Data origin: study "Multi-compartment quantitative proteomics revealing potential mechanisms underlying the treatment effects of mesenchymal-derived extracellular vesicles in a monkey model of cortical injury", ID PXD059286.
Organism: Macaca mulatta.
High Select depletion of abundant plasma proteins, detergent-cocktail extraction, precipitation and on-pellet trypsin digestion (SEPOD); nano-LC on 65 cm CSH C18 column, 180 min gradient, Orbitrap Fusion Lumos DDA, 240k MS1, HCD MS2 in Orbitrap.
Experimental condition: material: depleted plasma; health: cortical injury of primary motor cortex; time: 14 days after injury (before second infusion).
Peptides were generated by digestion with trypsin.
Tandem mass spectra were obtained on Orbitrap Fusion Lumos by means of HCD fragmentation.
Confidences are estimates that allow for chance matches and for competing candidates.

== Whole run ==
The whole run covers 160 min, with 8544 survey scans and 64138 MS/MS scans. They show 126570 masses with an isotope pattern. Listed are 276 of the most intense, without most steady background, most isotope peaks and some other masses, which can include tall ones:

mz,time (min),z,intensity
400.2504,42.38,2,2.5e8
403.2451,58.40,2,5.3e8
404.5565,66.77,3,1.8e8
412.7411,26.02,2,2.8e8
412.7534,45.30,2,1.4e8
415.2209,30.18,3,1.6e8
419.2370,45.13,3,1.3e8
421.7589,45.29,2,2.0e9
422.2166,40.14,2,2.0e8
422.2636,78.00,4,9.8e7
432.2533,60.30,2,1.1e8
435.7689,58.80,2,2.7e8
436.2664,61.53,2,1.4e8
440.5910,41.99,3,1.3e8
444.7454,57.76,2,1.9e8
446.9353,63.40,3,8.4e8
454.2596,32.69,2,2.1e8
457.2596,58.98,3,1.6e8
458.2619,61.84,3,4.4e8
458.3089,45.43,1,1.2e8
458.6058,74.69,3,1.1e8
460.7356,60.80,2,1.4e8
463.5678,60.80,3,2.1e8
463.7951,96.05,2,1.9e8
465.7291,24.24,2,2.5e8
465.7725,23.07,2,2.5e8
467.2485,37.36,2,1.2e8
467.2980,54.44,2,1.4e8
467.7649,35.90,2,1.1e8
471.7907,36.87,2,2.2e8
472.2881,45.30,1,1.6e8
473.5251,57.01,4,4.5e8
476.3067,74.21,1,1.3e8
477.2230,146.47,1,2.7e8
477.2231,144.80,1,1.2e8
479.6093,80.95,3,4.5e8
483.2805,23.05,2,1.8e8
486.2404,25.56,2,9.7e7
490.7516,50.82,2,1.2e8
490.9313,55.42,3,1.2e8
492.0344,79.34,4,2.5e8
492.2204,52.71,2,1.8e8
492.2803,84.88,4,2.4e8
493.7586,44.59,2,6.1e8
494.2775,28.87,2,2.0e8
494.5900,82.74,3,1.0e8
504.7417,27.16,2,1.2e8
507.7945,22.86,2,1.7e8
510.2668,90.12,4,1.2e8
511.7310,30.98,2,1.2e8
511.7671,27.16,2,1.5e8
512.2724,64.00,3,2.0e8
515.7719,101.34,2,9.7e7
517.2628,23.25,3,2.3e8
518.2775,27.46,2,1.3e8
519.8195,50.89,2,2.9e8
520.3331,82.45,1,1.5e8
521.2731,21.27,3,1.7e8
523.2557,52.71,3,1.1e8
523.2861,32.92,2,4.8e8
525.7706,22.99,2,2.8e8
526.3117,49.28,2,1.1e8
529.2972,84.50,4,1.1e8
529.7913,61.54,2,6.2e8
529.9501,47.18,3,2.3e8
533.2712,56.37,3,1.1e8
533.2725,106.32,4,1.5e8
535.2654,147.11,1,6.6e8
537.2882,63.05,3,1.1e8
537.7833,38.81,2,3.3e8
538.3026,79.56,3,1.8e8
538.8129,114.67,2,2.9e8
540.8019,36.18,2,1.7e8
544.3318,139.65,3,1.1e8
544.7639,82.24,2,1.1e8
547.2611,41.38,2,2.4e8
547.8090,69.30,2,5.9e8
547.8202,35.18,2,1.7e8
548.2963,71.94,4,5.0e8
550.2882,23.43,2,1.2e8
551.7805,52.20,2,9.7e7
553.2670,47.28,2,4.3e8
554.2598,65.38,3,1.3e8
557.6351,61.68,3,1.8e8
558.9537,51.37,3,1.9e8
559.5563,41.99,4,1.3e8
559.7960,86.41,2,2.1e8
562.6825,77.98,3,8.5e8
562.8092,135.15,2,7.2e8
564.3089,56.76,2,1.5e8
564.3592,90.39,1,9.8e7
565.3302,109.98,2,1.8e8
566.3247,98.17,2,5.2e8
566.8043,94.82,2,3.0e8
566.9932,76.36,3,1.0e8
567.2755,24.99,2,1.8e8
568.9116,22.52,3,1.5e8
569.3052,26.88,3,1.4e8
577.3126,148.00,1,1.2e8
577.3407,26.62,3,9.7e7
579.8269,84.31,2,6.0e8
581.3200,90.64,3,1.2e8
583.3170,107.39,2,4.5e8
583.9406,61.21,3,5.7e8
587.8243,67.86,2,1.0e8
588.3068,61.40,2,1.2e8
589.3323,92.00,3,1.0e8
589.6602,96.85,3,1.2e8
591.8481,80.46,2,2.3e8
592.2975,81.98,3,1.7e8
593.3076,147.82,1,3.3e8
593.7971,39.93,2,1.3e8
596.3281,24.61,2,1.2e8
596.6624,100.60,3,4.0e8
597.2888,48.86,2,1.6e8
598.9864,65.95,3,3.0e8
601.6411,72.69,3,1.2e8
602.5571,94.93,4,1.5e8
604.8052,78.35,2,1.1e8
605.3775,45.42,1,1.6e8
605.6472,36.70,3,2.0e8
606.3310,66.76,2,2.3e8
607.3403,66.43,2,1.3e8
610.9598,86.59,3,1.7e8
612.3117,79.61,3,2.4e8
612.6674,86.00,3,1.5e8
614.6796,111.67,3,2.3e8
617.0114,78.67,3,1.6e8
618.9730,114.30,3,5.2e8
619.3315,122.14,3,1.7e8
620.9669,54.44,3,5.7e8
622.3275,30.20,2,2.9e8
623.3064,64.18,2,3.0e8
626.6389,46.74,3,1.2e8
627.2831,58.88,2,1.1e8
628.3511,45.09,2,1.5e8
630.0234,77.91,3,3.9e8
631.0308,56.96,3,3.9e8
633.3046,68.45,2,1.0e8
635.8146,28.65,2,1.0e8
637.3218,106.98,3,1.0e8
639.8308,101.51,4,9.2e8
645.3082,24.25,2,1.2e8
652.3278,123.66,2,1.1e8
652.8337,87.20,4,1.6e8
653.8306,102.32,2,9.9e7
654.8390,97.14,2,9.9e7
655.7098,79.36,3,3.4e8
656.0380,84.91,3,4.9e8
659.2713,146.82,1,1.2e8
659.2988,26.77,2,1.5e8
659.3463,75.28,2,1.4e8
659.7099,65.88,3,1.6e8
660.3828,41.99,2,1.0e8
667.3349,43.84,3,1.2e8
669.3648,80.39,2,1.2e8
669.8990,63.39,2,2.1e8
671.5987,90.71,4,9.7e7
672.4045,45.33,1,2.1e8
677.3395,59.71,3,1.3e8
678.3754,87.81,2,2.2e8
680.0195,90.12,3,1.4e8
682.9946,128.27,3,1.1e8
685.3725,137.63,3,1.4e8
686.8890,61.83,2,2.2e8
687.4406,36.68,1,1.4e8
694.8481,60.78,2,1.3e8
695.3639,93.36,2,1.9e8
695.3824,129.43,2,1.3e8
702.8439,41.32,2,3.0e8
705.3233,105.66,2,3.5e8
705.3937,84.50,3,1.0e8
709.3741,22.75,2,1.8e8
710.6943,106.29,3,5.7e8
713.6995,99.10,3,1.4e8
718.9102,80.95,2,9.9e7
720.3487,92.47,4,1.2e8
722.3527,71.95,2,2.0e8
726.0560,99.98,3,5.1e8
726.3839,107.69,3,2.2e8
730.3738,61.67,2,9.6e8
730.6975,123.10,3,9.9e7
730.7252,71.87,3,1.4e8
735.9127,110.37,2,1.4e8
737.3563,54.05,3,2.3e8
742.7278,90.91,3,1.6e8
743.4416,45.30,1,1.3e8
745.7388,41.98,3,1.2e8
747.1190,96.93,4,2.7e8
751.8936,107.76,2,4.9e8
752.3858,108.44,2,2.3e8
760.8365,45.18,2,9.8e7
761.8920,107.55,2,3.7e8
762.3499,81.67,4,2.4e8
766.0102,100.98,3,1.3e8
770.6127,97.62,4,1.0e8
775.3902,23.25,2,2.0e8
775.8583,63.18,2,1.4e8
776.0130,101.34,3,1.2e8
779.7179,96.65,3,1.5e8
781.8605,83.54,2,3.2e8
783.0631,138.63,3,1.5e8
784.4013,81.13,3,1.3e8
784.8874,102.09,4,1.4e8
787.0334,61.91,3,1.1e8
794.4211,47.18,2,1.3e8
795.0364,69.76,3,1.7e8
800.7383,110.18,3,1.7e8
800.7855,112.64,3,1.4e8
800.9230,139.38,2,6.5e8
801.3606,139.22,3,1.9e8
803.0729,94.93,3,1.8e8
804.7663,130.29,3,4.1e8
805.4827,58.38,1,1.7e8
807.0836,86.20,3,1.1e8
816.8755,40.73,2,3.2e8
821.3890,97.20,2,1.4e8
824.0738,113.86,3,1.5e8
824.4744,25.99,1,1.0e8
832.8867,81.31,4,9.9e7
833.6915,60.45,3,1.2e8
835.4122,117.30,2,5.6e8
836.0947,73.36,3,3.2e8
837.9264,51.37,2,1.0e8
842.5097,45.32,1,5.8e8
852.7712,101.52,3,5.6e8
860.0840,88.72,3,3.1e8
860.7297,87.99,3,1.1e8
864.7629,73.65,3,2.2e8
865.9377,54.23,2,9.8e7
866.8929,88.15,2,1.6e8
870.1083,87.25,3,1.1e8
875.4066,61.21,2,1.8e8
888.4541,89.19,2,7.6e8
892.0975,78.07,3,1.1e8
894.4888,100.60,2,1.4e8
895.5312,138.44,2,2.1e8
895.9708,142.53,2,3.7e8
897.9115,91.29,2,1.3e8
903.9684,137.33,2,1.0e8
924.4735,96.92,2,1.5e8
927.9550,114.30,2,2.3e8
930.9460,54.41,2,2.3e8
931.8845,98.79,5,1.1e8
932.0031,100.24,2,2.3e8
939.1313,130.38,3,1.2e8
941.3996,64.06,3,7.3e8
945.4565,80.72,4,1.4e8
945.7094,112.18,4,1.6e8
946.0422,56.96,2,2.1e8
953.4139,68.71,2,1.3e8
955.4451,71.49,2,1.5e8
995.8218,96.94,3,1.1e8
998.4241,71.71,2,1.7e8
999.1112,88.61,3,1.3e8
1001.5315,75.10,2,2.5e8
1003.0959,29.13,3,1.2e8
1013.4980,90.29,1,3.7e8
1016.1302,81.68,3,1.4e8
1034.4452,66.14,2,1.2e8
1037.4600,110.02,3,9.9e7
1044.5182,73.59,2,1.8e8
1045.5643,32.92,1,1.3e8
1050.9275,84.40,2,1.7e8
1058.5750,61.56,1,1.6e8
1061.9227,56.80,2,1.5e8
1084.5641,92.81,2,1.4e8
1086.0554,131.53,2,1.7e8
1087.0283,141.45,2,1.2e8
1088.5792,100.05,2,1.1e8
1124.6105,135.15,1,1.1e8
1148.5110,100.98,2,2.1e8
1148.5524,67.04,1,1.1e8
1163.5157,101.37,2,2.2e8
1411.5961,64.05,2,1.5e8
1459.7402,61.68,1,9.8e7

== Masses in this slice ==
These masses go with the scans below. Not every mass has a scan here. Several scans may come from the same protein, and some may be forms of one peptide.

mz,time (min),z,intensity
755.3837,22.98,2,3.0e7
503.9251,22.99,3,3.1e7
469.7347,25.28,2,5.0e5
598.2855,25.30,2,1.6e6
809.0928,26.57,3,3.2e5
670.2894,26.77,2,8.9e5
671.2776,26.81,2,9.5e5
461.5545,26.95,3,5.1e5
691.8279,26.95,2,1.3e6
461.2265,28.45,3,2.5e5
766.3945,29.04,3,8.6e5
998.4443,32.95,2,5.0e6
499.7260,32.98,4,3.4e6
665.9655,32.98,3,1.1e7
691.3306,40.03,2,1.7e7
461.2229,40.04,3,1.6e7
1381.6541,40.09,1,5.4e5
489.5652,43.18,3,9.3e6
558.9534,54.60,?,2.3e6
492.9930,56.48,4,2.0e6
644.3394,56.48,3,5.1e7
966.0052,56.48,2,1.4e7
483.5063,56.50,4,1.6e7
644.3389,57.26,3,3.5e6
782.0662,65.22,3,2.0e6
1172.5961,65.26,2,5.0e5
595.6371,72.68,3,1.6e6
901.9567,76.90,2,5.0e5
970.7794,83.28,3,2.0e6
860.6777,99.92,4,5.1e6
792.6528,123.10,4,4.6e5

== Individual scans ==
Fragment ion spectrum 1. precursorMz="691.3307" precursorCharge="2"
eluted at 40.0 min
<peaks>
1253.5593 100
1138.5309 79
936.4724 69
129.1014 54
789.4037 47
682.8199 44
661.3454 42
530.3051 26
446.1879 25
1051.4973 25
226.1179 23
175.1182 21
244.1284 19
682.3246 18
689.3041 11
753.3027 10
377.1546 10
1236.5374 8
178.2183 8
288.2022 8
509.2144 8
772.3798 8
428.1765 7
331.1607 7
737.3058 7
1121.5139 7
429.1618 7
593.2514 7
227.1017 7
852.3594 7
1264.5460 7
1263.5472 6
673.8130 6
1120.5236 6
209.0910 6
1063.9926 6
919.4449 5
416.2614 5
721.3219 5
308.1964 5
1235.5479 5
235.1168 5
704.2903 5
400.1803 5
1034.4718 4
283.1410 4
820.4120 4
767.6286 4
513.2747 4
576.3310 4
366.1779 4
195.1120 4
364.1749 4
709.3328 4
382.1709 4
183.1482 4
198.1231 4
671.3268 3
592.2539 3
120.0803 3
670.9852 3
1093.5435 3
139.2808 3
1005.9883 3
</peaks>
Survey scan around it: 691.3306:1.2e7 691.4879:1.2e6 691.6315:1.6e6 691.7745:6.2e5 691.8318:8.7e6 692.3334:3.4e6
Proposed sequence: KDSDFQMNQLR (very strong, 99%)
From: Serotransferrin (TF, A0A5K1UJL3)
Peaks accounted for:
  120.0803 imm(F)
  175.1182 y1
  226.1179 b2-H2O
  227.1017 b2-NH3
  244.1284 b2
  288.2022 y2
  331.1607 b3
  416.2614 y3
  428.1765 b4-H2O
  429.1618 b4-NH3
  446.1879 b4
  513.2747 y4-NH3
  530.3051 y4
  593.2514 b5
  661.3454 y5
  682.3246 prec-H2O^2
  682.8199 prec-NH3^2
  704.2903 b6-NH3
  721.3219 b6
  772.3798 y6-NH3
  789.4037 y6
  852.3594 b7
  919.4449 y7-NH3
  936.4724 y7
  1034.4718 y8-NH3
  1051.4973 y8
  1120.5236 y9-H2O
  1121.5139 y9-NH3
  1138.5309 y9
  1235.5479 y10-H2O
  1236.5374 y10-NH3
  1253.5593 y10

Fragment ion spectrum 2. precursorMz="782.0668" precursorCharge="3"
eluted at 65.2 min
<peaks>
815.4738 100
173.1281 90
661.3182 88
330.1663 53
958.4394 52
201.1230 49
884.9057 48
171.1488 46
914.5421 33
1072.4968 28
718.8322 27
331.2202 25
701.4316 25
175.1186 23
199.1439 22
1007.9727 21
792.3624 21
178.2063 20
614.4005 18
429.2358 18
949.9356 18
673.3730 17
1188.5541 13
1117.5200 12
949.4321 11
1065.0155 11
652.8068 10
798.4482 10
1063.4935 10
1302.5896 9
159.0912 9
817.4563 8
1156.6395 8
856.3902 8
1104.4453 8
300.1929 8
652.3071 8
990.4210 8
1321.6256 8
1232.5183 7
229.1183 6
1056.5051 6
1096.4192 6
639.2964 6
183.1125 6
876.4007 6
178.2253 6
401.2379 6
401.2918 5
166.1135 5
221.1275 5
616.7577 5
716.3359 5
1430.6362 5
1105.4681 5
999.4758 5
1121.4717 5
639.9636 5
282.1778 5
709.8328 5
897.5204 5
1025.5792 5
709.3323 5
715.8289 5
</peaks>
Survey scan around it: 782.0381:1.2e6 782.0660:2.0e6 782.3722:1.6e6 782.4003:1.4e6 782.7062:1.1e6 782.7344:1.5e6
Proposed sequence: VVTFC[+57.0215]GHTSQANQVNSGGVLLR (very strong, 99%)
From: Complement C1q C chain (C1QC, F7HEL0)
Peaks accounted for:
  171.1488 a2
  175.1186 y1
  199.1439 b2
  282.1778 b3-H2O
  300.1929 b3
  401.2918 y3
  614.4005 y6
  701.4316 y7
  715.8289 b13^2
  716.3359 b13^2 13C
  798.4482 y8-NH3
  815.4738 y8
  897.5204 y9-NH3
  914.5421 y9
  1025.5792 y10-NH3
  1065.0155 y20-NH3^2
  1117.5200 b10
  1156.6395 y11
  1188.5541 b11
  1302.5896 b12
  1430.6362 b13

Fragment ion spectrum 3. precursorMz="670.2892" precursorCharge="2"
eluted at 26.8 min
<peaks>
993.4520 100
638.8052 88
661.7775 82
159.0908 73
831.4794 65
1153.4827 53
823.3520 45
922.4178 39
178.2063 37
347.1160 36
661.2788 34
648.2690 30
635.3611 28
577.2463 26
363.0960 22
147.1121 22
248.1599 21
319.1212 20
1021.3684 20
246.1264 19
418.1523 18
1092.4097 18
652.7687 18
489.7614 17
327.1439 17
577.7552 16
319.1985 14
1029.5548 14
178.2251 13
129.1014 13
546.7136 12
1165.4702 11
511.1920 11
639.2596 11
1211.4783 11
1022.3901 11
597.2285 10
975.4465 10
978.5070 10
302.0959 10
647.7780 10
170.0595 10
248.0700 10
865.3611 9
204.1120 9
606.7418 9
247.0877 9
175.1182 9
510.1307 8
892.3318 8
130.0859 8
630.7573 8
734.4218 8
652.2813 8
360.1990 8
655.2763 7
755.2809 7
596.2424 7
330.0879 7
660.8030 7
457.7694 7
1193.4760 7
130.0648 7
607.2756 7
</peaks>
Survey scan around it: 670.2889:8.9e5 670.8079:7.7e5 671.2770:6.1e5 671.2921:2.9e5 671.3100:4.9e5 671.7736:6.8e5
Proposed sequence: WC[+57.0215]AVSEHEATK, carrying a sodium ion in place of a proton (+21.982 Da) at an undetermined site (strong, 90%)
From: Serotransferrin (TF, A0A5K1UJL3)
Peaks accounted for:
  129.1014 y1-H2O
  130.0859 y1-NH3
  147.1121 y1
  159.0908 imm(W)
  248.1599 y2
  319.1212 a2
  319.1985 y3
  347.1160 b2
  418.1523 b3
  511.1920 b8^2
  546.7136 b9^2
  577.2463 y10^2
  597.2285 b10^2
  661.2788 prec-H2O^2
  661.7775 prec-NH3^2
  755.2809 b6
  823.3520 y7
  892.3318 b7
  922.4178 y8
  975.4465 y9-H2O
  993.4520 y9
  1021.3684 b8
  1092.4097 b9
  1153.4827 y10
  1165.4702 a10
  1193.4760 b10

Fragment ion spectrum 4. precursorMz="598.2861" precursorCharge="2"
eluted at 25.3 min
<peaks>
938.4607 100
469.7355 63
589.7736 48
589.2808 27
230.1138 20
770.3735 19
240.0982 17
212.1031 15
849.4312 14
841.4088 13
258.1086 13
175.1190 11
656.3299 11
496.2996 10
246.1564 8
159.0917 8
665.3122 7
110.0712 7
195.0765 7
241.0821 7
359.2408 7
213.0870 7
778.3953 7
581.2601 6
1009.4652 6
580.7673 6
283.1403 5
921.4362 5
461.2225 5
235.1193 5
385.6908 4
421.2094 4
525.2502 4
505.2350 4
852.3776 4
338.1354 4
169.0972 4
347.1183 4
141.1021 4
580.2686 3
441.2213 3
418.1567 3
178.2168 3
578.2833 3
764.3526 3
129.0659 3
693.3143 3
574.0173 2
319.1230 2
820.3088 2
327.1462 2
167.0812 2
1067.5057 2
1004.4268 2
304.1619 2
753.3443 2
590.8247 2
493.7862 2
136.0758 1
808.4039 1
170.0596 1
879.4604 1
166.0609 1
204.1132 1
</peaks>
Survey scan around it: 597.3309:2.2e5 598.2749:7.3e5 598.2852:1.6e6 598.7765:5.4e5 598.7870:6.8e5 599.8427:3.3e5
Proposed sequence: QEPANC[+57.0215]HLAR (very strong, 99%)
From: a variant or close relative of Serotransferrin (TF, A0A5K1UJL3)
Peaks accounted for:
  110.0712 imm(H)
  141.1021 int(PA-CO)
  169.0972 int(PA)
  175.1190 y1
  230.1138 a2
  240.0982 b2-H2O
  241.0821 b2-NH3
  246.1564 y2
  258.1086 b2
  283.1403 int(PAN)
  338.1354 b3-NH3
  359.2408 y3
  385.6908 y6^2
  421.2094 y7^2
  461.2225 y8-NH3^2
  469.7355 y8^2
  496.2996 y4
  525.2502 y9-H2O^2
  589.2808 prec-H2O^2
  589.7736 prec-NH3^2
  656.3299 y5
  693.3143 int(PANC[+57.0215]HL)
  753.3443 y6-NH3
  770.3735 y6
  820.3088 b7-NH3
  841.4088 y7
  921.4362 y8-NH3
  938.4607 y8
  1004.4268 b9-NH3
  1067.5057 y9

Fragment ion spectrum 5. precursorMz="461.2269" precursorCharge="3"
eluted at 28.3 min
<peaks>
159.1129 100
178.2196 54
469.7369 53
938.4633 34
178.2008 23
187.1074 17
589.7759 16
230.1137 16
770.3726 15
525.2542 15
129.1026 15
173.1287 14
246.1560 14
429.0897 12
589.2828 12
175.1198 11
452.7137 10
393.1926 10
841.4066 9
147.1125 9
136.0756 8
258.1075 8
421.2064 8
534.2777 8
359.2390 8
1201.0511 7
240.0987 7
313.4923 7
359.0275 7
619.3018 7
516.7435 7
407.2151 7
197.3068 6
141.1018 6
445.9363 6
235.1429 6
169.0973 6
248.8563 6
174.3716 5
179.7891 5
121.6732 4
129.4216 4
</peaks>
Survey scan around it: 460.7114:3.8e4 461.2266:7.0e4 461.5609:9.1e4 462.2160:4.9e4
Compared with scan 4, this peptide measures about 186.10 Da heavier. The peaks in common include scan 4's y1, y2, y3, y6, y7, y7^2, y8 and y8^2.
Proposed sequence: SVQEPANC[+57.0215]HLAR (very strong, 99%)
From: a variant or close relative of Serotransferrin (TF, A0A5K1UJL3)
Peaks accounted for:
  159.1129 a2
  169.0973 b2-H2O
  175.1198 y1
  187.1074 b2
  230.1137 int(QE-CO)
  240.0987 int(QE-H2O)
  246.1560 y2
  258.1075 int(QE)
  359.2390 y3
  421.2064 y7^2
  469.7369 y8^2
  525.2542 y9-H2O^2
  589.2828 y10-H2O^2
  589.7759 y10-NH3^2
  770.3726 y6
  841.4066 y7
  938.4633 y8

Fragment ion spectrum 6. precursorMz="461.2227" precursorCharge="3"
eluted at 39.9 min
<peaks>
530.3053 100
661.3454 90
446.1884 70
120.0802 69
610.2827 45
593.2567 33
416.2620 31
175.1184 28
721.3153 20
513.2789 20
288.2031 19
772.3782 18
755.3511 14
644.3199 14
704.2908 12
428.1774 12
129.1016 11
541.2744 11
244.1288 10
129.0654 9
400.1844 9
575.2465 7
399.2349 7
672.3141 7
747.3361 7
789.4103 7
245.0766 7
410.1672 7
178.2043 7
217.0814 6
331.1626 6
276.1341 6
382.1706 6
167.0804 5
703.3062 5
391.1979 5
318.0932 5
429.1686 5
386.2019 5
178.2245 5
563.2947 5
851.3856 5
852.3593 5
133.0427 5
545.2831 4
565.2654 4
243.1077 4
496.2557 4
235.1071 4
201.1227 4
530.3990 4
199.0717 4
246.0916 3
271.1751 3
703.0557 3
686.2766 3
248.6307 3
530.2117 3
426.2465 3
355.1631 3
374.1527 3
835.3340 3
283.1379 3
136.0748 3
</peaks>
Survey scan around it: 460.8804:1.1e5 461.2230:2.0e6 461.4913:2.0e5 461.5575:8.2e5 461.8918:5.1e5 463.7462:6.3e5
Same neutral mass as scan 1, at another charge and at about the same time. The peaks in common include scan 1's b6, b7, y1, y2, y3, y4, y5 and y6.
Proposed sequence: KDSDFQMNQLR (very strong, 99%)
From: Serotransferrin (TF, A0A5K1UJL3)
Peaks accounted for:
  120.0802 imm(F)
  175.1184 y1
  243.1077 int(NQ)
  244.1288 b2
  246.0916 int(MN)
  271.1751 y2-NH3
  276.1341 int(FQ)
  288.2031 y2
  318.0932 int(DSD)
  331.1626 b3
  399.2349 y3-NH3
  416.2620 y3
  428.1774 b4-H2O
  446.1884 b4
  513.2789 y4-NH3
  530.3053 y4
  565.2654 a5
  575.2465 b5-H2O
  593.2567 b5
  644.3199 y5-NH3
  661.3454 y5
  703.3062 b6-H2O
  704.2908 b6-NH3
  721.3153 b6
  772.3782 y6-NH3
  789.4103 y6
  835.3340 b7-NH3
  852.3593 b7

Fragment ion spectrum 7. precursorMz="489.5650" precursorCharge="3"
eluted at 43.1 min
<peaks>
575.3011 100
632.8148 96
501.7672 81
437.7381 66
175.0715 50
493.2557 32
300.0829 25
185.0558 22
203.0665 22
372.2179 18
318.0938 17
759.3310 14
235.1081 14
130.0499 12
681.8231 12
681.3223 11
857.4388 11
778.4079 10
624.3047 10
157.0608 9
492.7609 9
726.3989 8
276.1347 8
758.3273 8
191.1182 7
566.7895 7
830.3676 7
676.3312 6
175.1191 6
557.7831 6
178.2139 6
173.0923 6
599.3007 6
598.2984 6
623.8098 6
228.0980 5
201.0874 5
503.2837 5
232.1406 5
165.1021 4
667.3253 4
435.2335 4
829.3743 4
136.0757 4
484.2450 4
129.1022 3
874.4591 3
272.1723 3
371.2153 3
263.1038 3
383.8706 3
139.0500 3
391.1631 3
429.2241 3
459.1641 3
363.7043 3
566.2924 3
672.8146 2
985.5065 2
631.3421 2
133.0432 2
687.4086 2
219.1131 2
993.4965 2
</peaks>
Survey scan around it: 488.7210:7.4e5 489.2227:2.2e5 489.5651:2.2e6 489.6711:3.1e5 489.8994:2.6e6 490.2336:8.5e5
Proposed sequence: DSDFQMNQLRGR (very strong, 99%)
From: Serotransferrin (TF, A0A5K1UJL3)
Peaks accounted for:
  175.0715 a2
  175.1191 y1
  185.0558 b2-H2O
  203.0665 b2
  232.1406 y2
  235.1081 int(DF-CO)
  263.1038 int(DF)
  276.1347 int(FQ)
  300.0829 b3-H2O
  318.0938 b3
  363.7043 y6-NH3^2
  371.2153 y3-NH3
  372.2179 y6^2
  383.8706 y9^3
  391.1631 int(DFQ)
  429.2241 y7-NH3^2
  437.7381 y7^2
  493.2557 y8-NH3^2
  501.7672 y8^2
  566.7895 y9-NH3^2
  575.3011 y9^2
  623.8098 y10-H2O^2
  624.3047 y10-NH3^2
  632.8148 y10^2
  667.3253 y11-H2O^2
  676.3312 y11^2
  726.3989 y6-NH3
  857.4388 y7-NH3
  985.5065 y8-NH3

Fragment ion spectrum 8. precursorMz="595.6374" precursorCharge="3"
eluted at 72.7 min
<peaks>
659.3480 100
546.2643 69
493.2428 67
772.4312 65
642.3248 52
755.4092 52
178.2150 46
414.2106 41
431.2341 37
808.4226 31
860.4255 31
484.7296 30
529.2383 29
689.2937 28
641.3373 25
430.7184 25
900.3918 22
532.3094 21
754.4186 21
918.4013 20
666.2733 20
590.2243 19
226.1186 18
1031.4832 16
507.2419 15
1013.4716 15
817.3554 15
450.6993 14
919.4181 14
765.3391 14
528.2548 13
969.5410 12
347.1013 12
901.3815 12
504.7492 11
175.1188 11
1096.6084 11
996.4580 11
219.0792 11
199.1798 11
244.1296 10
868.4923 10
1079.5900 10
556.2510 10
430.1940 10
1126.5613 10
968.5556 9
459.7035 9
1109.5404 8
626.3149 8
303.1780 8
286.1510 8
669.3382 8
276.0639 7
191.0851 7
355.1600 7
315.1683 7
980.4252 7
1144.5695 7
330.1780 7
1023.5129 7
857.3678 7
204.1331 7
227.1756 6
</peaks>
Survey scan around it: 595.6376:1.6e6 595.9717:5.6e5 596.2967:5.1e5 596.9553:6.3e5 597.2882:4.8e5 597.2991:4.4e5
Proposed sequence: none found

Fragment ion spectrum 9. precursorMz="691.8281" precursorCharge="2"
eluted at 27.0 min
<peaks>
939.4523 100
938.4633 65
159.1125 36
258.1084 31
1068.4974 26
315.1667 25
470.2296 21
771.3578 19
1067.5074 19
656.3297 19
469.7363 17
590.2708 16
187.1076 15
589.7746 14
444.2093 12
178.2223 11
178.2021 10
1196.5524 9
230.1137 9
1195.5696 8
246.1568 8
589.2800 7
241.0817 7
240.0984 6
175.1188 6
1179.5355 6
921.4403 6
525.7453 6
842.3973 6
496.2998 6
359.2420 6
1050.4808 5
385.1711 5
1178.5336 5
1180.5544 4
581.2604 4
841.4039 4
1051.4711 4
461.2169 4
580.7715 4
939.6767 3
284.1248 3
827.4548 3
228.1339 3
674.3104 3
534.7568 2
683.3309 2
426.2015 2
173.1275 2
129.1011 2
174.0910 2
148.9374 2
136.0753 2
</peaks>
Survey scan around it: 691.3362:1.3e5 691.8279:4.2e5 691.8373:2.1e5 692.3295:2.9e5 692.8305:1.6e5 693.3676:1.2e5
Against scan 5, the neutral mass is about 0.98 Da heavier. The peaks in common include scan 5's b2, y1, y2 and y3. Shifted by that mass, divided by the ion's charge: that scan's y6 to 771.3578, y7 to 842.3973, y8 to 939.4523, y8^2 to 470.2296.
Proposed sequence: SVQEPAN[+0.9840]C[+57.0215]HLAR (very strong, 99%)
From: a variant or close relative of Serotransferrin (TF, A0A5K1UJL3)
Peaks accounted for:
  159.1125 a2
  175.1188 y1
  187.1076 b2
  228.1339 int(VQ)
  230.1137 int(QE-CO)
  240.0984 int(QE-H2O)
  246.1568 y2
  258.1084 int(QE)
  284.1248 int(PAN[+0.9840])
  315.1667 b3
  359.2420 y3
  426.2015 b4-H2O
  444.2093 b4
  470.2296 y8^2
  496.2998 y4
  525.7453 y9-H2O^2
  534.7568 y9^2
  589.7746 y10-H2O^2
  590.2708 y10-NH3^2
  656.3297 y5
  771.3578 y6
  842.3973 y7
  939.4523 y8
  1050.4808 y9-H2O
  1051.4711 y9-NH3
  1068.4974 y9
  1178.5336 y10-H2O
  1179.5355 y10-NH3
  1196.5524 y10

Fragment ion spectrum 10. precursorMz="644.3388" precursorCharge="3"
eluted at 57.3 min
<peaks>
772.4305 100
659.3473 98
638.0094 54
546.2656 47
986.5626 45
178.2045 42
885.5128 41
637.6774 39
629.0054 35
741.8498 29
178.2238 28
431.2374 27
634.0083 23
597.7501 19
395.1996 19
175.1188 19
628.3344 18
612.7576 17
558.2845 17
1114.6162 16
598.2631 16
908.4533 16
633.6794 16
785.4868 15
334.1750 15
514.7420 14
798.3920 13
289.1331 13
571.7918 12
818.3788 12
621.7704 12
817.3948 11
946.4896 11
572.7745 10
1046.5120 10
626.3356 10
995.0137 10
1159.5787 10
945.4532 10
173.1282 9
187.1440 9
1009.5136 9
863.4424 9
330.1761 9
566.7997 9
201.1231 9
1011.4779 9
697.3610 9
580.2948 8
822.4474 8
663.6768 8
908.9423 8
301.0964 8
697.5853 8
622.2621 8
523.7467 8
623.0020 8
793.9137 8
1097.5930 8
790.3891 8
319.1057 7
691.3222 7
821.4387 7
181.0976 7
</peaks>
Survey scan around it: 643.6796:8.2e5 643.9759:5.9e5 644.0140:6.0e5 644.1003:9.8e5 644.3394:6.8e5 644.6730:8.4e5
Proposed sequence: KDKADC[+57.0215]VQTLLLDQQR (very strong, 99%)
From: a variant or close relative of Serotransferrin (TF, A0A5K1UJL3)
Peaks accounted for:
  175.1188 y1
  330.1761 y5^2
  431.2374 y3
  514.7420 b9-H2O^2
  523.7467 b9^2
  546.2656 y4
  558.2845 b5
  580.2948 b10^2
  659.3473 y5
  772.4305 y6
  817.3948 b7
  885.5128 y7
  945.4532 b8
  986.5626 y8
  1046.5120 b9
  1097.5930 y9-NH3
  1114.6162 y9
  1159.5787 b10

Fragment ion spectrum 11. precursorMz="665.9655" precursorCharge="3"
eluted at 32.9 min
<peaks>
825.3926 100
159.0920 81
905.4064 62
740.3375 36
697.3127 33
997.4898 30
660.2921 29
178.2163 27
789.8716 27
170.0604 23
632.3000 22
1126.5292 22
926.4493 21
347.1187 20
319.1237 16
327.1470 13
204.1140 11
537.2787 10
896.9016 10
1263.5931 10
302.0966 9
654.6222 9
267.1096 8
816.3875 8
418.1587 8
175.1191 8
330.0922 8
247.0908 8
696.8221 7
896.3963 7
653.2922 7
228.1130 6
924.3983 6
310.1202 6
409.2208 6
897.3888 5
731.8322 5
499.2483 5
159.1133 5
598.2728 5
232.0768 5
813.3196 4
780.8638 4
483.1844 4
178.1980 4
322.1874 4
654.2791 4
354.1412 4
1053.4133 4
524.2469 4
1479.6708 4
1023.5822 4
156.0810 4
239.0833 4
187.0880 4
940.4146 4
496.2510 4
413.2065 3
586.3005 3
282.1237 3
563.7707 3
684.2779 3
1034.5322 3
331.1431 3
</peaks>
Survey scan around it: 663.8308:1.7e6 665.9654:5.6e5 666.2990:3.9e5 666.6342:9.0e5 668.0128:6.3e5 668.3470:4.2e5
Against scan 3, the neutral mass is about 656.31 Da heavier. Shared peaks include that scan's b2 and b3. Moved by the same mass, divided by the ion's charge: scan 3's y7 to 1479.6708 (y12 here), y10^2 to 905.4064 (y15^2 here).
Proposed sequence: WC[+57.0215]AVSEHEATKC[+57.0215]QSFR (very strong, 99%)
From: Serotransferrin (TF, A0A5K1UJL3)
Peaks accounted for:
  159.0920 imm(W)
  175.1191 y1
  232.0768 int(C[+57.0215]A)
  267.1096 int(EH)
  319.1237 a2
  322.1874 y2
  331.1431 int(C[+57.0215]AV)
  347.1187 b2
  354.1412 int(SEH)
  409.2208 y3
  413.2065 y6^2
  418.1587 b3
  483.1844 int(SEHE)
  499.2483 y8^2
  537.2787 y4
  563.7707 y9^2
  632.3000 y10^2
  660.2921 prec-NH3^3
  696.8221 y11^2
  697.3127 y5
  740.3375 y12^2
  780.8638 y13-H2O^2
  789.8716 y13^2
  816.3875 y14-H2O^2
  896.3963 y15-H2O^2
  896.9016 y15-H2O^2 13C
  905.4064 y15^2
  926.4493 y7
  997.4898 y8
  1126.5292 y9
  1263.5931 y10
  1479.6708 y12

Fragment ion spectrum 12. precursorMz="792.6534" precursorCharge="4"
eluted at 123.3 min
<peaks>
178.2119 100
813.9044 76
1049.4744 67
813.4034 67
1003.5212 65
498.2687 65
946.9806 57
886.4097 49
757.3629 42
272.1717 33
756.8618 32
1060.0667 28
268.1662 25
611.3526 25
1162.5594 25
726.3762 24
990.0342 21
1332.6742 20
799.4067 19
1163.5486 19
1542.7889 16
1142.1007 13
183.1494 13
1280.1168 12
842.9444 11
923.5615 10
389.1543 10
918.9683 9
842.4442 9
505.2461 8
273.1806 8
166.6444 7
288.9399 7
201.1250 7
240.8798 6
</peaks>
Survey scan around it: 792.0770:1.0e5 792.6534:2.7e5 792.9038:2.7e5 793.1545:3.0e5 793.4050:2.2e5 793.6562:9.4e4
Proposed sequence: KSC[+57.0215]HTGLGRSAGWNIPIGLLYC[+57.0215]DLPEPR (strong, 90%)
From: Serotransferrin (TF, A0A5K1UJL3)
Peaks accounted for:
  268.1662 int(PIG)
  272.1717 y2
  498.2687 y4
  611.3526 y5
  726.3762 y6
  756.8618 b14^2
  757.3629 b14^2 13C
  813.4034 b15^2
  813.9044 b15^2 13C
  886.4097 y7
  946.9806 b18^2
  1003.5212 b19^2
  1049.4744 y8
  1060.0667 b20^2
  1162.5594 y9
  1332.6742 y11
  1542.7889 y13

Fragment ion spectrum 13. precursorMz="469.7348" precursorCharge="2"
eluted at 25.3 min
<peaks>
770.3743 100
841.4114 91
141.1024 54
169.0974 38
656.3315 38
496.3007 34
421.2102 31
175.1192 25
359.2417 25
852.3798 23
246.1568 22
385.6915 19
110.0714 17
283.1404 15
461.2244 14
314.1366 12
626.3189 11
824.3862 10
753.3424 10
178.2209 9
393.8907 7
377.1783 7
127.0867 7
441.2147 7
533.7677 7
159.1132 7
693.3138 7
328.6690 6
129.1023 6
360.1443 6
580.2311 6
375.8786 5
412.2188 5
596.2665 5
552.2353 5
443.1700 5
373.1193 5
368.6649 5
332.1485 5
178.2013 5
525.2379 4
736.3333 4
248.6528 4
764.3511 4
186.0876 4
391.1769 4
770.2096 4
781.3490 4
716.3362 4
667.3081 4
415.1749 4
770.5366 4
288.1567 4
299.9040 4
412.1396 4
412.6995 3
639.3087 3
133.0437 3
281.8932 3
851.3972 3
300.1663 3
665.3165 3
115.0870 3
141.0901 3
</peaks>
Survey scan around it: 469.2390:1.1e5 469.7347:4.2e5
Compared with scan 4, the neutral mass is about 257.10 Da lighter. The two peak together, so the shorter may have broken off the longer in the ion source. Shared peaks include that scan's y2, y3, y4, y5, y6, y6^2, y7 and y7^2.
Proposed sequence: PANC[+57.0215]HLAR (very strong, 99%)
From: a variant or close relative of Serotransferrin (TF, A0A5K1UJL3)
Peaks accounted for:
  110.0714 imm(H)
  133.0437 imm(C(cam))
  141.1024 a2
  169.0974 b2
  175.1192 y1
  186.0876 int(AN)
  246.1568 y2
  248.6528 y4^2
  283.1404 b3
  328.6690 y5^2
  359.2417 y3
  377.1783 y6-NH3^2
  385.6915 y6^2
  412.1396 int(NC[+57.0215]H)
  412.6995 y7-NH3^2
  415.1749 a4
  421.2102 y7^2
  443.1700 b4
  461.2244 prec-NH3^2
  496.3007 y4
  552.2353 a5
  580.2311 b5
  639.3087 y5-NH3
  656.3315 y5
  665.3165 a6
  693.3138 b6
  753.3424 y6-NH3
  764.3511 b7
  770.3743 y6
  824.3862 y7-NH3
  841.4114 y7

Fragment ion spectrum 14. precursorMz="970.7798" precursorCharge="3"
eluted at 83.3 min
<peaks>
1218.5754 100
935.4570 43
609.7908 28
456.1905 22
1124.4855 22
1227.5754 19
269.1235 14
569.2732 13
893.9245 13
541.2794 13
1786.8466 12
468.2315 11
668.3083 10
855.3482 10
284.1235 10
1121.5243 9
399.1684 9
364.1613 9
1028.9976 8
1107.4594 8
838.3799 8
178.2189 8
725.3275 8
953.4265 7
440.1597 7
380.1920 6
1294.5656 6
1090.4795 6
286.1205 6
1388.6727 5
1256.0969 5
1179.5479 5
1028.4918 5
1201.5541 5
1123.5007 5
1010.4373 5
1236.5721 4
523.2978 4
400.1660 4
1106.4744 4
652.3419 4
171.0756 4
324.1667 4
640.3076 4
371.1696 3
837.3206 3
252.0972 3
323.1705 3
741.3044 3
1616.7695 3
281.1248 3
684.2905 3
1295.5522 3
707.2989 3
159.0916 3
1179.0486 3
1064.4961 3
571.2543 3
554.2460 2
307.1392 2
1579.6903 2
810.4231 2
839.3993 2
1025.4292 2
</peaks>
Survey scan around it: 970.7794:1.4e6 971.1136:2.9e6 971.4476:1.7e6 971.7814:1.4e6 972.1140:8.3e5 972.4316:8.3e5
Proposed sequence: NGPMGPPGM[+31.9898]PGVP[+15.9949]GPMGIPGEPGEEGRYK (moderate, 80%) / NGPMGPPGM[+31.9898]PGVPGPM[+15.9949]GIPGEPGEEGRYK (very weak, 5%)
From: Complement C1q C chain (C1QC, F7HEL0)
Fragments explained for the leading candidate:
  171.0756 int(P[+15.9949]G)
  252.0972 b3-NH3
  269.1235 b3
  284.1235 int(PGE)
  286.1205 int(GPM)
  399.1684 int(P[+15.9949]GPM)
  400.1660 b4
  440.1597 b5-NH3
  456.1905 int(P[+15.9949]GPMG)
  468.2315 y8^2
  523.2978 y4
  554.2460 b6
  569.2732 int(P[+15.9949]GPMGI)
  571.2543 int(PGM[+31.9898]PGV)
  609.7908 y11^2
  652.3419 y5
  893.9245 y17^2
  935.4570 y8
  1025.4292 b11
  1064.4961 y9
  1106.4744 b12-H2O
  1107.4594 b12-NH3
  1121.5243 y10
  1124.4855 b12
  1179.0486 y23^2
  1179.5479 y23^2 13C
  1201.5541 y11-NH3
  1218.5754 y11
  1227.5754 y24^2
  1256.0969 y25^2
  1294.5656 b14
  1388.6727 y13
  1579.6903 b17
  1616.7695 y15
  1786.8466 y17

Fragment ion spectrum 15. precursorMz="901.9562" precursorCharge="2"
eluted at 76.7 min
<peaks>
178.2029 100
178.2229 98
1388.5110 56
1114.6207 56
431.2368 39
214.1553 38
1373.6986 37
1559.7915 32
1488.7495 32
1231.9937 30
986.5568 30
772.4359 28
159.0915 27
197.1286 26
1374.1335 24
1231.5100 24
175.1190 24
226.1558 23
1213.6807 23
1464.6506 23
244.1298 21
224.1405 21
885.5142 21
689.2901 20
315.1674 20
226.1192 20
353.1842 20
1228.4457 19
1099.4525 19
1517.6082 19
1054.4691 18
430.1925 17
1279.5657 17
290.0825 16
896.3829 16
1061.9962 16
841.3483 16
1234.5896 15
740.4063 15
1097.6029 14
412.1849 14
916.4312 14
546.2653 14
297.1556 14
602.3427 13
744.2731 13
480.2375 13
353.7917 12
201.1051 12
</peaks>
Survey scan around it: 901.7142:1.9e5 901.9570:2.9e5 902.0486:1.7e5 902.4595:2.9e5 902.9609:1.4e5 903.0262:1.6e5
Compared with scan 10, the neutral mass is about 128.10 Da lighter. The peaks in common include that scan's y1, y3, y4, y6, y7, y8 and y9. Moved by the same mass: that scan's b5 to 430.1925 (b4 here), b7 to 689.2901 (b6 here).
Proposed sequence: DKADC[+57.0215]VQTLLLDQQR (very strong, 99%)
From: a variant or close relative of Serotransferrin (TF, A0A5K1UJL3)
Peaks accounted for:
  175.1190 y1
  226.1192 b2-H2O
  244.1298 b2
  297.1556 b3-H2O
  315.1674 b3
  412.1849 b4-H2O
  430.1925 b4
  431.2368 y3
  546.2653 y4
  689.2901 b6
  772.4359 y6
  885.5142 y7
  986.5568 y8
  1097.6029 y9-NH3
  1114.6207 y9
  1213.6807 y10
  1373.6986 y11
  1488.7495 y12
  1559.7915 y13

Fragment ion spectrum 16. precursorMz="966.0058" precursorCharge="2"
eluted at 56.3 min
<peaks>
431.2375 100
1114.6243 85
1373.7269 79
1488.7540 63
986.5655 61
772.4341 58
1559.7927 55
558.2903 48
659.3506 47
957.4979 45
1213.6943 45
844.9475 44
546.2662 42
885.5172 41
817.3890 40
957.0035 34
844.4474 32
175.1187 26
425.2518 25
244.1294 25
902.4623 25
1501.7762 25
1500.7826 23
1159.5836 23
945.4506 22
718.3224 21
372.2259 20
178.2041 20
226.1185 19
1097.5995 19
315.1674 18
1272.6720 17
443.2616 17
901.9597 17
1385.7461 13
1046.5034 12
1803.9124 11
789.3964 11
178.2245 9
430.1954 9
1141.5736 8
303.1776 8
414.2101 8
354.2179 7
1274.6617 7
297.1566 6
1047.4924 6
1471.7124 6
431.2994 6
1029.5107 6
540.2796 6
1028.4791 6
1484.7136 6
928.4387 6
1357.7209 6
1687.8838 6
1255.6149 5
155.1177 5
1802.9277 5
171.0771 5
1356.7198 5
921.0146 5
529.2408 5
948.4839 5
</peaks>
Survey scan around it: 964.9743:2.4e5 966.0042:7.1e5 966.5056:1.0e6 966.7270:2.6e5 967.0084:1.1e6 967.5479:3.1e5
Same neutral mass as scan 10, in a different charge state. Recurring here: that scan's y1, y3, y4, y5, y6, y7, y8 and y9.
Proposed sequence: KDKADC[+57.0215]VQTLLLDQQR (very strong, 99%)
From: a variant or close relative of Serotransferrin (TF, A0A5K1UJL3)
Peaks accounted for:
  175.1187 y1
  226.1185 b2-H2O
  244.1294 b2
  303.1776 y2
  315.1674 int(DKA)
  354.2179 b3-H2O
  372.2259 b3
  414.2101 y3-NH3
  425.2518 b4-H2O
  430.1954 int(DKAD)
  431.2375 y3
  443.2616 b4
  529.2408 y4-NH3
  540.2796 b5-H2O
  546.2662 y4
  558.2903 b5
  659.3506 y5
  718.3224 b6
  772.4341 y6
  789.3964 a7
  817.3890 b7
  844.4474 y14^2
  844.9475 y14^2 13C
  885.5172 y7
  901.9597 y15^2
  902.4623 y15^2 13C
  945.4506 b8
  957.0035 prec-H2O^2
  957.4979 prec-NH3^2
  986.5655 y8
  1028.4791 b9-H2O
  1046.5034 b9
  1097.5995 y9-NH3
  1114.6243 y9
  1141.5736 b10-H2O
  1159.5836 b10
  1213.6943 y10
  1272.6720 b11
  1373.7269 y11
  1385.7461 b12
  1488.7540 y12
  1500.7826 b13
  1501.7762 b13 13C
  1559.7927 y13
  1687.8838 y14
  1802.9277 y15

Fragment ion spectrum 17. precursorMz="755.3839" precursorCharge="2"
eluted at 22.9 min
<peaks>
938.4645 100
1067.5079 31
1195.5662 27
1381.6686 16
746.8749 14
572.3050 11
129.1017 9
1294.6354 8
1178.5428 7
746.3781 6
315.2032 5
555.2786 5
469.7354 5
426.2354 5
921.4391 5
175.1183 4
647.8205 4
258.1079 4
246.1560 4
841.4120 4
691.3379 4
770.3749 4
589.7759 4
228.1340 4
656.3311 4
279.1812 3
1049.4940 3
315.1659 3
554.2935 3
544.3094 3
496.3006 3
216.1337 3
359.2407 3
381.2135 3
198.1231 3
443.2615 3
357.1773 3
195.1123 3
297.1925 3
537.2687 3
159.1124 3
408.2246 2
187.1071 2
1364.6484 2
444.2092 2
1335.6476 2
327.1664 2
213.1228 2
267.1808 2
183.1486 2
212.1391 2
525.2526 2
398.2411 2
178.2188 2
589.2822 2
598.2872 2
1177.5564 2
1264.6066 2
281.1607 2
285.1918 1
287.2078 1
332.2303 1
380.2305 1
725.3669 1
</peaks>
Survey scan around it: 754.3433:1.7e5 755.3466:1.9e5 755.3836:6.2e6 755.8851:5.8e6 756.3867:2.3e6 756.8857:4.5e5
Compared with scan 5, the neutral mass is about 128.09 Da heavier. Shared peaks include scan 5's y1, y2, y3, y6, y7, y8 and y8^2. Moved by the same mass: scan 5's b2 to 315.2032 (b3 here).
Proposed sequence: KSVQEPANC[+57.0215]HLAR (very strong, 99%)
From: a variant or close relative of Serotransferrin (TF, A0A5K1UJL3)
Peaks accounted for:
  159.1124 int(SV-CO)
  175.1183 y1
  187.1071 int(SV)
  198.1231 b2-H2O
  216.1337 b2
  228.1340 int(VQ)
  246.1560 y2
  258.1079 int(QE)
  287.2078 a3
  297.1925 b3-H2O
  315.1659 int(SVQ)
  315.2032 b3
  357.1773 int(VQE)
  359.2407 y3
  426.2354 b4-NH3
  443.2615 b4
  444.2092 int(SVQE)
  469.7354 y8^2
  496.3006 y4
  525.2526 y9-H2O^2
  544.3094 a5
  554.2935 b5-H2O
  555.2786 b5-NH3
  572.3050 b5
  589.2822 y10-H2O^2
  589.7759 y10-NH3^2
  598.2872 y10^2
  647.8205 y11^2
  656.3311 y5
  691.3379 y12^2
  746.3781 prec-H2O^2
  746.8749 prec-NH3^2
  770.3749 y6
  841.4120 y7
  921.4391 y8-NH3
  938.4645 y8
  1049.4940 y9-H2O
  1067.5079 y9
  1177.5564 y10-H2O
  1178.5428 y10-NH3
  1195.5662 y10
  1264.6066 b11
  1294.6354 y11
  1335.6476 b12
  1364.6484 y12-NH3
  1381.6686 y12

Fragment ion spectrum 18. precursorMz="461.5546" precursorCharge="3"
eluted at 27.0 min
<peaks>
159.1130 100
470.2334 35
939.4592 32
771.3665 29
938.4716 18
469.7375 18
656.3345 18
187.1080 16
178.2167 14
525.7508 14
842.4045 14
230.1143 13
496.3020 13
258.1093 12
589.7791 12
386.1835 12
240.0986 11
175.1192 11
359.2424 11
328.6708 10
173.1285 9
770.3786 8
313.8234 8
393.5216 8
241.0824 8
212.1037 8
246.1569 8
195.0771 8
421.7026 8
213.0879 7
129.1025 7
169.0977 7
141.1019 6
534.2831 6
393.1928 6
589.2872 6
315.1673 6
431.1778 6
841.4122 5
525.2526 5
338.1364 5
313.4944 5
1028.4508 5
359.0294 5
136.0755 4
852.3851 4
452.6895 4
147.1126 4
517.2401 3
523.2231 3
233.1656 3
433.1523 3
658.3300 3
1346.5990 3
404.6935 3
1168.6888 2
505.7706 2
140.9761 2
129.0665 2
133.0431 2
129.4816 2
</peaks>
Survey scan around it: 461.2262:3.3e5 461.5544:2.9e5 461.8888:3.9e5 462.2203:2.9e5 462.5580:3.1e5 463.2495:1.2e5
The same neutral mass as scan 9, in a different charge state and at about the same time. Shared peaks include scan 9's y2, y3, y4, y5, y6, y7, y8 and y8^2.
Proposed sequence: SVQEPAN[+0.9840]C[+57.0215]HLAR (very strong, 99%)
From: a variant or close relative of Serotransferrin (TF, A0A5K1UJL3)
Peaks accounted for:
  133.0431 imm(C(cam))
  159.1130 a2
  169.0977 b2-H2O
  175.1192 y1
  187.1080 b2
  230.1143 int(QE-CO)
  240.0986 int(QE-H2O)
  246.1569 y2
  258.1093 int(QE)
  315.1673 b3
  328.6708 y5^2
  359.2424 y3
  386.1835 y6^2
  421.7026 y7^2
  470.2334 y8^2
  496.3020 y4
  525.7508 y9-H2O^2
  589.7791 y10-H2O^2
  656.3345 y5
  771.3665 y6
  842.4045 y7
  939.4592 y8

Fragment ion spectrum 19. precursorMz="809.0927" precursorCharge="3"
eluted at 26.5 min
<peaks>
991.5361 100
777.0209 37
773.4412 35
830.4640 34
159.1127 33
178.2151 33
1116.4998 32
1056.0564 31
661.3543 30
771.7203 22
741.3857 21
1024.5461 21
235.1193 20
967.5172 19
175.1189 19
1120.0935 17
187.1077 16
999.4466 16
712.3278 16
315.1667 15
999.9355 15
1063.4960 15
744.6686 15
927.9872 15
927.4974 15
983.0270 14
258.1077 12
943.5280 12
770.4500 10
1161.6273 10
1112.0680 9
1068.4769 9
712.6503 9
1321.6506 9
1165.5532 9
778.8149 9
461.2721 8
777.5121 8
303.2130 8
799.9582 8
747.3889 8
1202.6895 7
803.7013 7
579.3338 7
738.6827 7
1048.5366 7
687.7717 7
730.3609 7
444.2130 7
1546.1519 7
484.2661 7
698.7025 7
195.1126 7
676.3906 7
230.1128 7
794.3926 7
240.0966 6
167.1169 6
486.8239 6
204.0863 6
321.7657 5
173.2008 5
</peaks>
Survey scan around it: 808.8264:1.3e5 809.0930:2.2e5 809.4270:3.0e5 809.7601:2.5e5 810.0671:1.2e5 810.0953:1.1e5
Against scan 18, this peptide measures about 1042.61 Da heavier. Recurring here: scan 18's b2 and b3. Moved by the same mass, divided by the ion's charge: that scan's y8^2 to 991.5361 (y18^2 here).
Proposed sequence: SVQEPANC[+57.0215]HLARAPNHAVVARK (weak, 60%) / something unlisted (weak, 40%)
From: a variant or close relative of Serotransferrin (TF, A0A5K1UJL3), if the peptide is right
Peaks accounted for:
  159.1127 a2
  187.1077 b2
  303.2130 y2
  315.1667 b3
  444.2130 b4
  770.4500 y14^2
  983.0270 y18-NH3^2
  991.5361 y18^2
  1056.0564 y19^2
  1120.0935 y20^2

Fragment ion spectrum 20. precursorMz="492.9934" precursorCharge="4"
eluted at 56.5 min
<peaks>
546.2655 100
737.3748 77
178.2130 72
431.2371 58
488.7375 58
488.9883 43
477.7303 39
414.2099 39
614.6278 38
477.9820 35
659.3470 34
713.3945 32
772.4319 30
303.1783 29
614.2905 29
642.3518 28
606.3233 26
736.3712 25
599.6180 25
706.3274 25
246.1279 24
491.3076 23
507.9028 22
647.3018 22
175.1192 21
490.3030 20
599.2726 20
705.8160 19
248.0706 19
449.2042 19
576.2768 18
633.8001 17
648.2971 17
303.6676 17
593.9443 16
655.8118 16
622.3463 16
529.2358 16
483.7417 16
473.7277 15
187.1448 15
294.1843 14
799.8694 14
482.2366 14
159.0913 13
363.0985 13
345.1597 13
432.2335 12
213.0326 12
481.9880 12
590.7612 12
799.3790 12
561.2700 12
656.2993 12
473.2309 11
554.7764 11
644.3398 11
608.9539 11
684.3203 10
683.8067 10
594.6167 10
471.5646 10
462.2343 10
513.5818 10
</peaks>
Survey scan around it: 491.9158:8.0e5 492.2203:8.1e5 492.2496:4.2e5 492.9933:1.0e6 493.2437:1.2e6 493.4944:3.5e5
Proposed sequence: not identified

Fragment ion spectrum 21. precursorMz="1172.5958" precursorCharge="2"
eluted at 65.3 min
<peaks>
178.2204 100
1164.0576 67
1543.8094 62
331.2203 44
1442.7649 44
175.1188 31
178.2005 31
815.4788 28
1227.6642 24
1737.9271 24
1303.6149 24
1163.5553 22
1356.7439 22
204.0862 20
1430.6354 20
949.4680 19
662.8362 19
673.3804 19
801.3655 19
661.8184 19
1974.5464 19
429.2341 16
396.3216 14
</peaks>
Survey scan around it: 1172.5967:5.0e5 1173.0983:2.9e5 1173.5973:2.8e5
The same neutral mass as scan 2, at another charge and at about the same time. The peaks in common include that scan's b13, y1 and y8.
Proposed sequence: VVTFC[+57.0215]GHTSQANQVNSGGVLLR (strong, 90%)
From: Complement C1q C chain (C1QC, F7HEL0)
Peaks accounted for:
  175.1188 y1
  801.3655 b7
  815.4788 y8
  949.4680 y18^2
  1227.6642 y12
  1430.6354 b13
  1442.7649 y14
  1543.8094 y15
  1737.9271 y17

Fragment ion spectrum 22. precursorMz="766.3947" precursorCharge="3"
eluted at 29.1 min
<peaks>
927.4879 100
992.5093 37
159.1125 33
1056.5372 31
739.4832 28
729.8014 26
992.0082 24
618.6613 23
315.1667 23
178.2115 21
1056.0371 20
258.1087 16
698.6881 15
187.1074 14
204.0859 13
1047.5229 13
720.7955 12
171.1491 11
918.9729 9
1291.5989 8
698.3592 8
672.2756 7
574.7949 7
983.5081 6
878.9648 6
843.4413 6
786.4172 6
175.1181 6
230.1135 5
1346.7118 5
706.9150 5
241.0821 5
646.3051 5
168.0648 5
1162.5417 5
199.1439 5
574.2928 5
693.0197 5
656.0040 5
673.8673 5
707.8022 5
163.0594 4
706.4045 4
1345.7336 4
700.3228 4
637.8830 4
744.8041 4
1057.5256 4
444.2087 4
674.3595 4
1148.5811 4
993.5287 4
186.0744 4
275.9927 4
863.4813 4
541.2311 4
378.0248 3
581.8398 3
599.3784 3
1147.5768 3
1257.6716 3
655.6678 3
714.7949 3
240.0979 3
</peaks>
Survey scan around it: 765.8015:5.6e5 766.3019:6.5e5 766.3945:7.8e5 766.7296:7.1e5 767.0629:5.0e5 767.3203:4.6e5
Relative to scan 5, this peptide measures about 915.50 Da heavier. Shared peaks include scan 5's b2 and y1. Moved by the same mass, divided by the ion's charge: scan 5's y7^2 to 878.9648 (y16^2 here), y8^2 to 927.4879 (y17^2 here).
Proposed sequence: SVQEPANC[+57.0215]HLARAPNHAVVAR (very strong, 99%)
From: a variant or close relative of Serotransferrin (TF, A0A5K1UJL3)
Peaks accounted for:
  159.1125 a2
  171.1491 int(VV-CO)
  175.1181 y1
  187.1074 b2
  199.1439 int(VV)
  230.1135 int(QE-CO)
  240.0979 int(QE-H2O)
  258.1087 int(QE)
  315.1667 b3
  444.2087 b4
  637.8830 y12^2
  706.4045 y13^2
  786.4172 y14^2
  843.4413 y15^2
  863.4813 y8
  878.9648 y16^2
  918.9729 y17-NH3^2
  927.4879 y17^2
  992.0082 y18^2
  992.5093 y18^2 13C
  1047.5229 y19-NH3^2
  1056.0371 y19^2
  1056.5372 y19^2 13C

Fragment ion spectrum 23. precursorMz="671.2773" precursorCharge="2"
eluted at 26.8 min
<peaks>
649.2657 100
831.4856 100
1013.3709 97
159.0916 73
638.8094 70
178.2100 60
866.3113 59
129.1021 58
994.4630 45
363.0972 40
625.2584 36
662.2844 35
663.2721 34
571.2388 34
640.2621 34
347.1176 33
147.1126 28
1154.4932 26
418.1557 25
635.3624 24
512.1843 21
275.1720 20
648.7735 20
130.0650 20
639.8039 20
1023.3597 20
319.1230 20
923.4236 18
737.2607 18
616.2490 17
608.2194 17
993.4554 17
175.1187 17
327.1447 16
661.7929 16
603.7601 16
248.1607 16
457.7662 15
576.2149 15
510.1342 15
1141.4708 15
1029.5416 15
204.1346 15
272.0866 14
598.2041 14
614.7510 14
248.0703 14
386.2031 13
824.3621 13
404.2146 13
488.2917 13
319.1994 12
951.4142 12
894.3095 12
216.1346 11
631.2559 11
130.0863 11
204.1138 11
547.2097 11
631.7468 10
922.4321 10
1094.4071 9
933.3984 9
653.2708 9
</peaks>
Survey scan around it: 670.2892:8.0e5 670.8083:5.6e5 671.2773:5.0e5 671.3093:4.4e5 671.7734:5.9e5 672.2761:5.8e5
Against scan 3, the neutral mass is about 1.98 Da heavier. The peaks in common include scan 3's b2, b3, y1, y2 and y3. Shifted by that mass, divided by the ion's charge: that scan's b7 to 894.3095, b8 to 1023.3597, b8^2 to 512.1843, b9 to 1094.4071.
Proposed sequence: WC[+57.0215]AVSEHEATK + an aluminium ion in place of three protons (+23.958 Da) (site open) (weak, 55%) / something unlisted (weak, 45%)
From: Serotransferrin (TF, A0A5K1UJL3), if the peptide is right
Peaks accounted for:
  129.1021 y1-H2O
  130.0863 y1-NH3
  147.1126 y1
  159.0916 imm(W)
  248.1607 y2
  319.1230 a2
  319.1994 y3
  347.1176 b2
  418.1557 b3
  512.1843 b8^2
  894.3095 b7
  1023.3597 b8
  1094.4071 b9

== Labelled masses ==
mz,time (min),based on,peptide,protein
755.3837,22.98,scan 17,KSVQEPANC[+57.0215]HLAR,a variant or close relative of Serotransferrin (A0A5K1UJL3)
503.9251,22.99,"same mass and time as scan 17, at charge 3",KSVQEPANC[+57.0215]HLAR,a variant or close relative of Serotransferrin (A0A5K1UJL3)
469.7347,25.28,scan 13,PANC[+57.0215]HLAR,a variant or close relative of Serotransferrin (A0A5K1UJL3)
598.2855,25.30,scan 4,QEPANC[+57.0215]HLAR,a variant or close relative of Serotransferrin (A0A5K1UJL3)
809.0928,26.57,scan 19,SVQEPANC[+57.0215]HLARAPNHAVVARK (uncertain),"a variant or close relative of Serotransferrin (A0A5K1UJL3), if the peptide is right"
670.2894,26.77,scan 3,WC[+57.0215]AVSEHEATK + a sodium ion in place of a proton (+21.982 Da) (site open),Serotransferrin (A0A5K1UJL3)
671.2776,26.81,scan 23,WC[+57.0215]AVSEHEATK with an aluminium ion in place of three protons (+23.958 Da) (unlocalised) (uncertain),"Serotransferrin (A0A5K1UJL3), if the peptide is right"
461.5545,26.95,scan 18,SVQEPAN[+0.9840]C[+57.0215]HLAR,a variant or close relative of Serotransferrin (A0A5K1UJL3)
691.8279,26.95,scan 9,SVQEPAN[+0.9840]C[+57.0215]HLAR,a variant or close relative of Serotransferrin (A0A5K1UJL3)
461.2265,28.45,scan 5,SVQEPANC[+57.0215]HLAR,a variant or close relative of Serotransferrin (A0A5K1UJL3)
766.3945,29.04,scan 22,SVQEPANC[+57.0215]HLARAPNHAVVAR,a variant or close relative of Serotransferrin (A0A5K1UJL3)
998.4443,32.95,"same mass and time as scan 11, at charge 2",WC[+57.0215]AVSEHEATKC[+57.0215]QSFR,Serotransferrin (A0A5K1UJL3)
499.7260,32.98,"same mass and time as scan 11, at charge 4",WC[+57.0215]AVSEHEATKC[+57.0215]QSFR,Serotransferrin (A0A5K1UJL3)
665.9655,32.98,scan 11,WC[+57.0215]AVSEHEATKC[+57.0215]QSFR,Serotransferrin (A0A5K1UJL3)
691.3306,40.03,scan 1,KDSDFQMNQLR,Serotransferrin (A0A5K1UJL3)
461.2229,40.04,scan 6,KDSDFQMNQLR,Serotransferrin (A0A5K1UJL3)
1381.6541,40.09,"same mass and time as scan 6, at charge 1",KDSDFQMNQLR,Serotransferrin (A0A5K1UJL3)
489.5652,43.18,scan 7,DSDFQMNQLRGR,Serotransferrin (A0A5K1UJL3)
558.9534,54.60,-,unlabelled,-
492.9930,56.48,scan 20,unlabelled,-
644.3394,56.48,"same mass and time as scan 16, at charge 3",KDKADC[+57.0215]VQTLLLDQQR,a variant or close relative of Serotransferrin (A0A5K1UJL3)
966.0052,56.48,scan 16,KDKADC[+57.0215]VQTLLLDQQR,a variant or close relative of Serotransferrin (A0A5K1UJL3)
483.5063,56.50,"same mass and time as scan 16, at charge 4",KDKADC[+57.0215]VQTLLLDQQR,a variant or close relative of Serotransferrin (A0A5K1UJL3)
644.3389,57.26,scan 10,KDKADC[+57.0215]VQTLLLDQQR,a variant or close relative of Serotransferrin (A0A5K1UJL3)
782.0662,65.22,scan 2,VVTFC[+57.0215]GHTSQANQVNSGGVLLR,C1QC
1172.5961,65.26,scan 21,VVTFC[+57.0215]GHTSQANQVNSGGVLLR,C1QC
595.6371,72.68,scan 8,unlabelled,-
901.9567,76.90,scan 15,DKADC[+57.0215]VQTLLLDQQR,a variant or close relative of Serotransferrin (A0A5K1UJL3)
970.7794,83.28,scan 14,NGPMGPPGM[+31.9898]PGVP[+15.9949]GPMGIPGEPGEEGRYK (site uncertain),C1QC
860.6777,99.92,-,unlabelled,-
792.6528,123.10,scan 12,KSC[+57.0215]HTGLGRSAGWNIPIGLLYC[+57.0215]DLPEPR,Serotransferrin (A0A5K1UJL3)

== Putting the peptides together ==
- Scans 1, 3, 4, 5, 6, 7, 9, 10, 11, 12, 13, 15, 16, 17, 18 and 22: 12 peptides of Serotransferrin (TF, A0A5K1UJL3) or of its close relatives. Scans 19 and 23 may belong here too.
- Scans 2, 14 and 21: 2 peptides of Complement C1q C chain (C1QC, F7HEL0). These scans cover residues 87-115 and 189-210 of its 245 residues.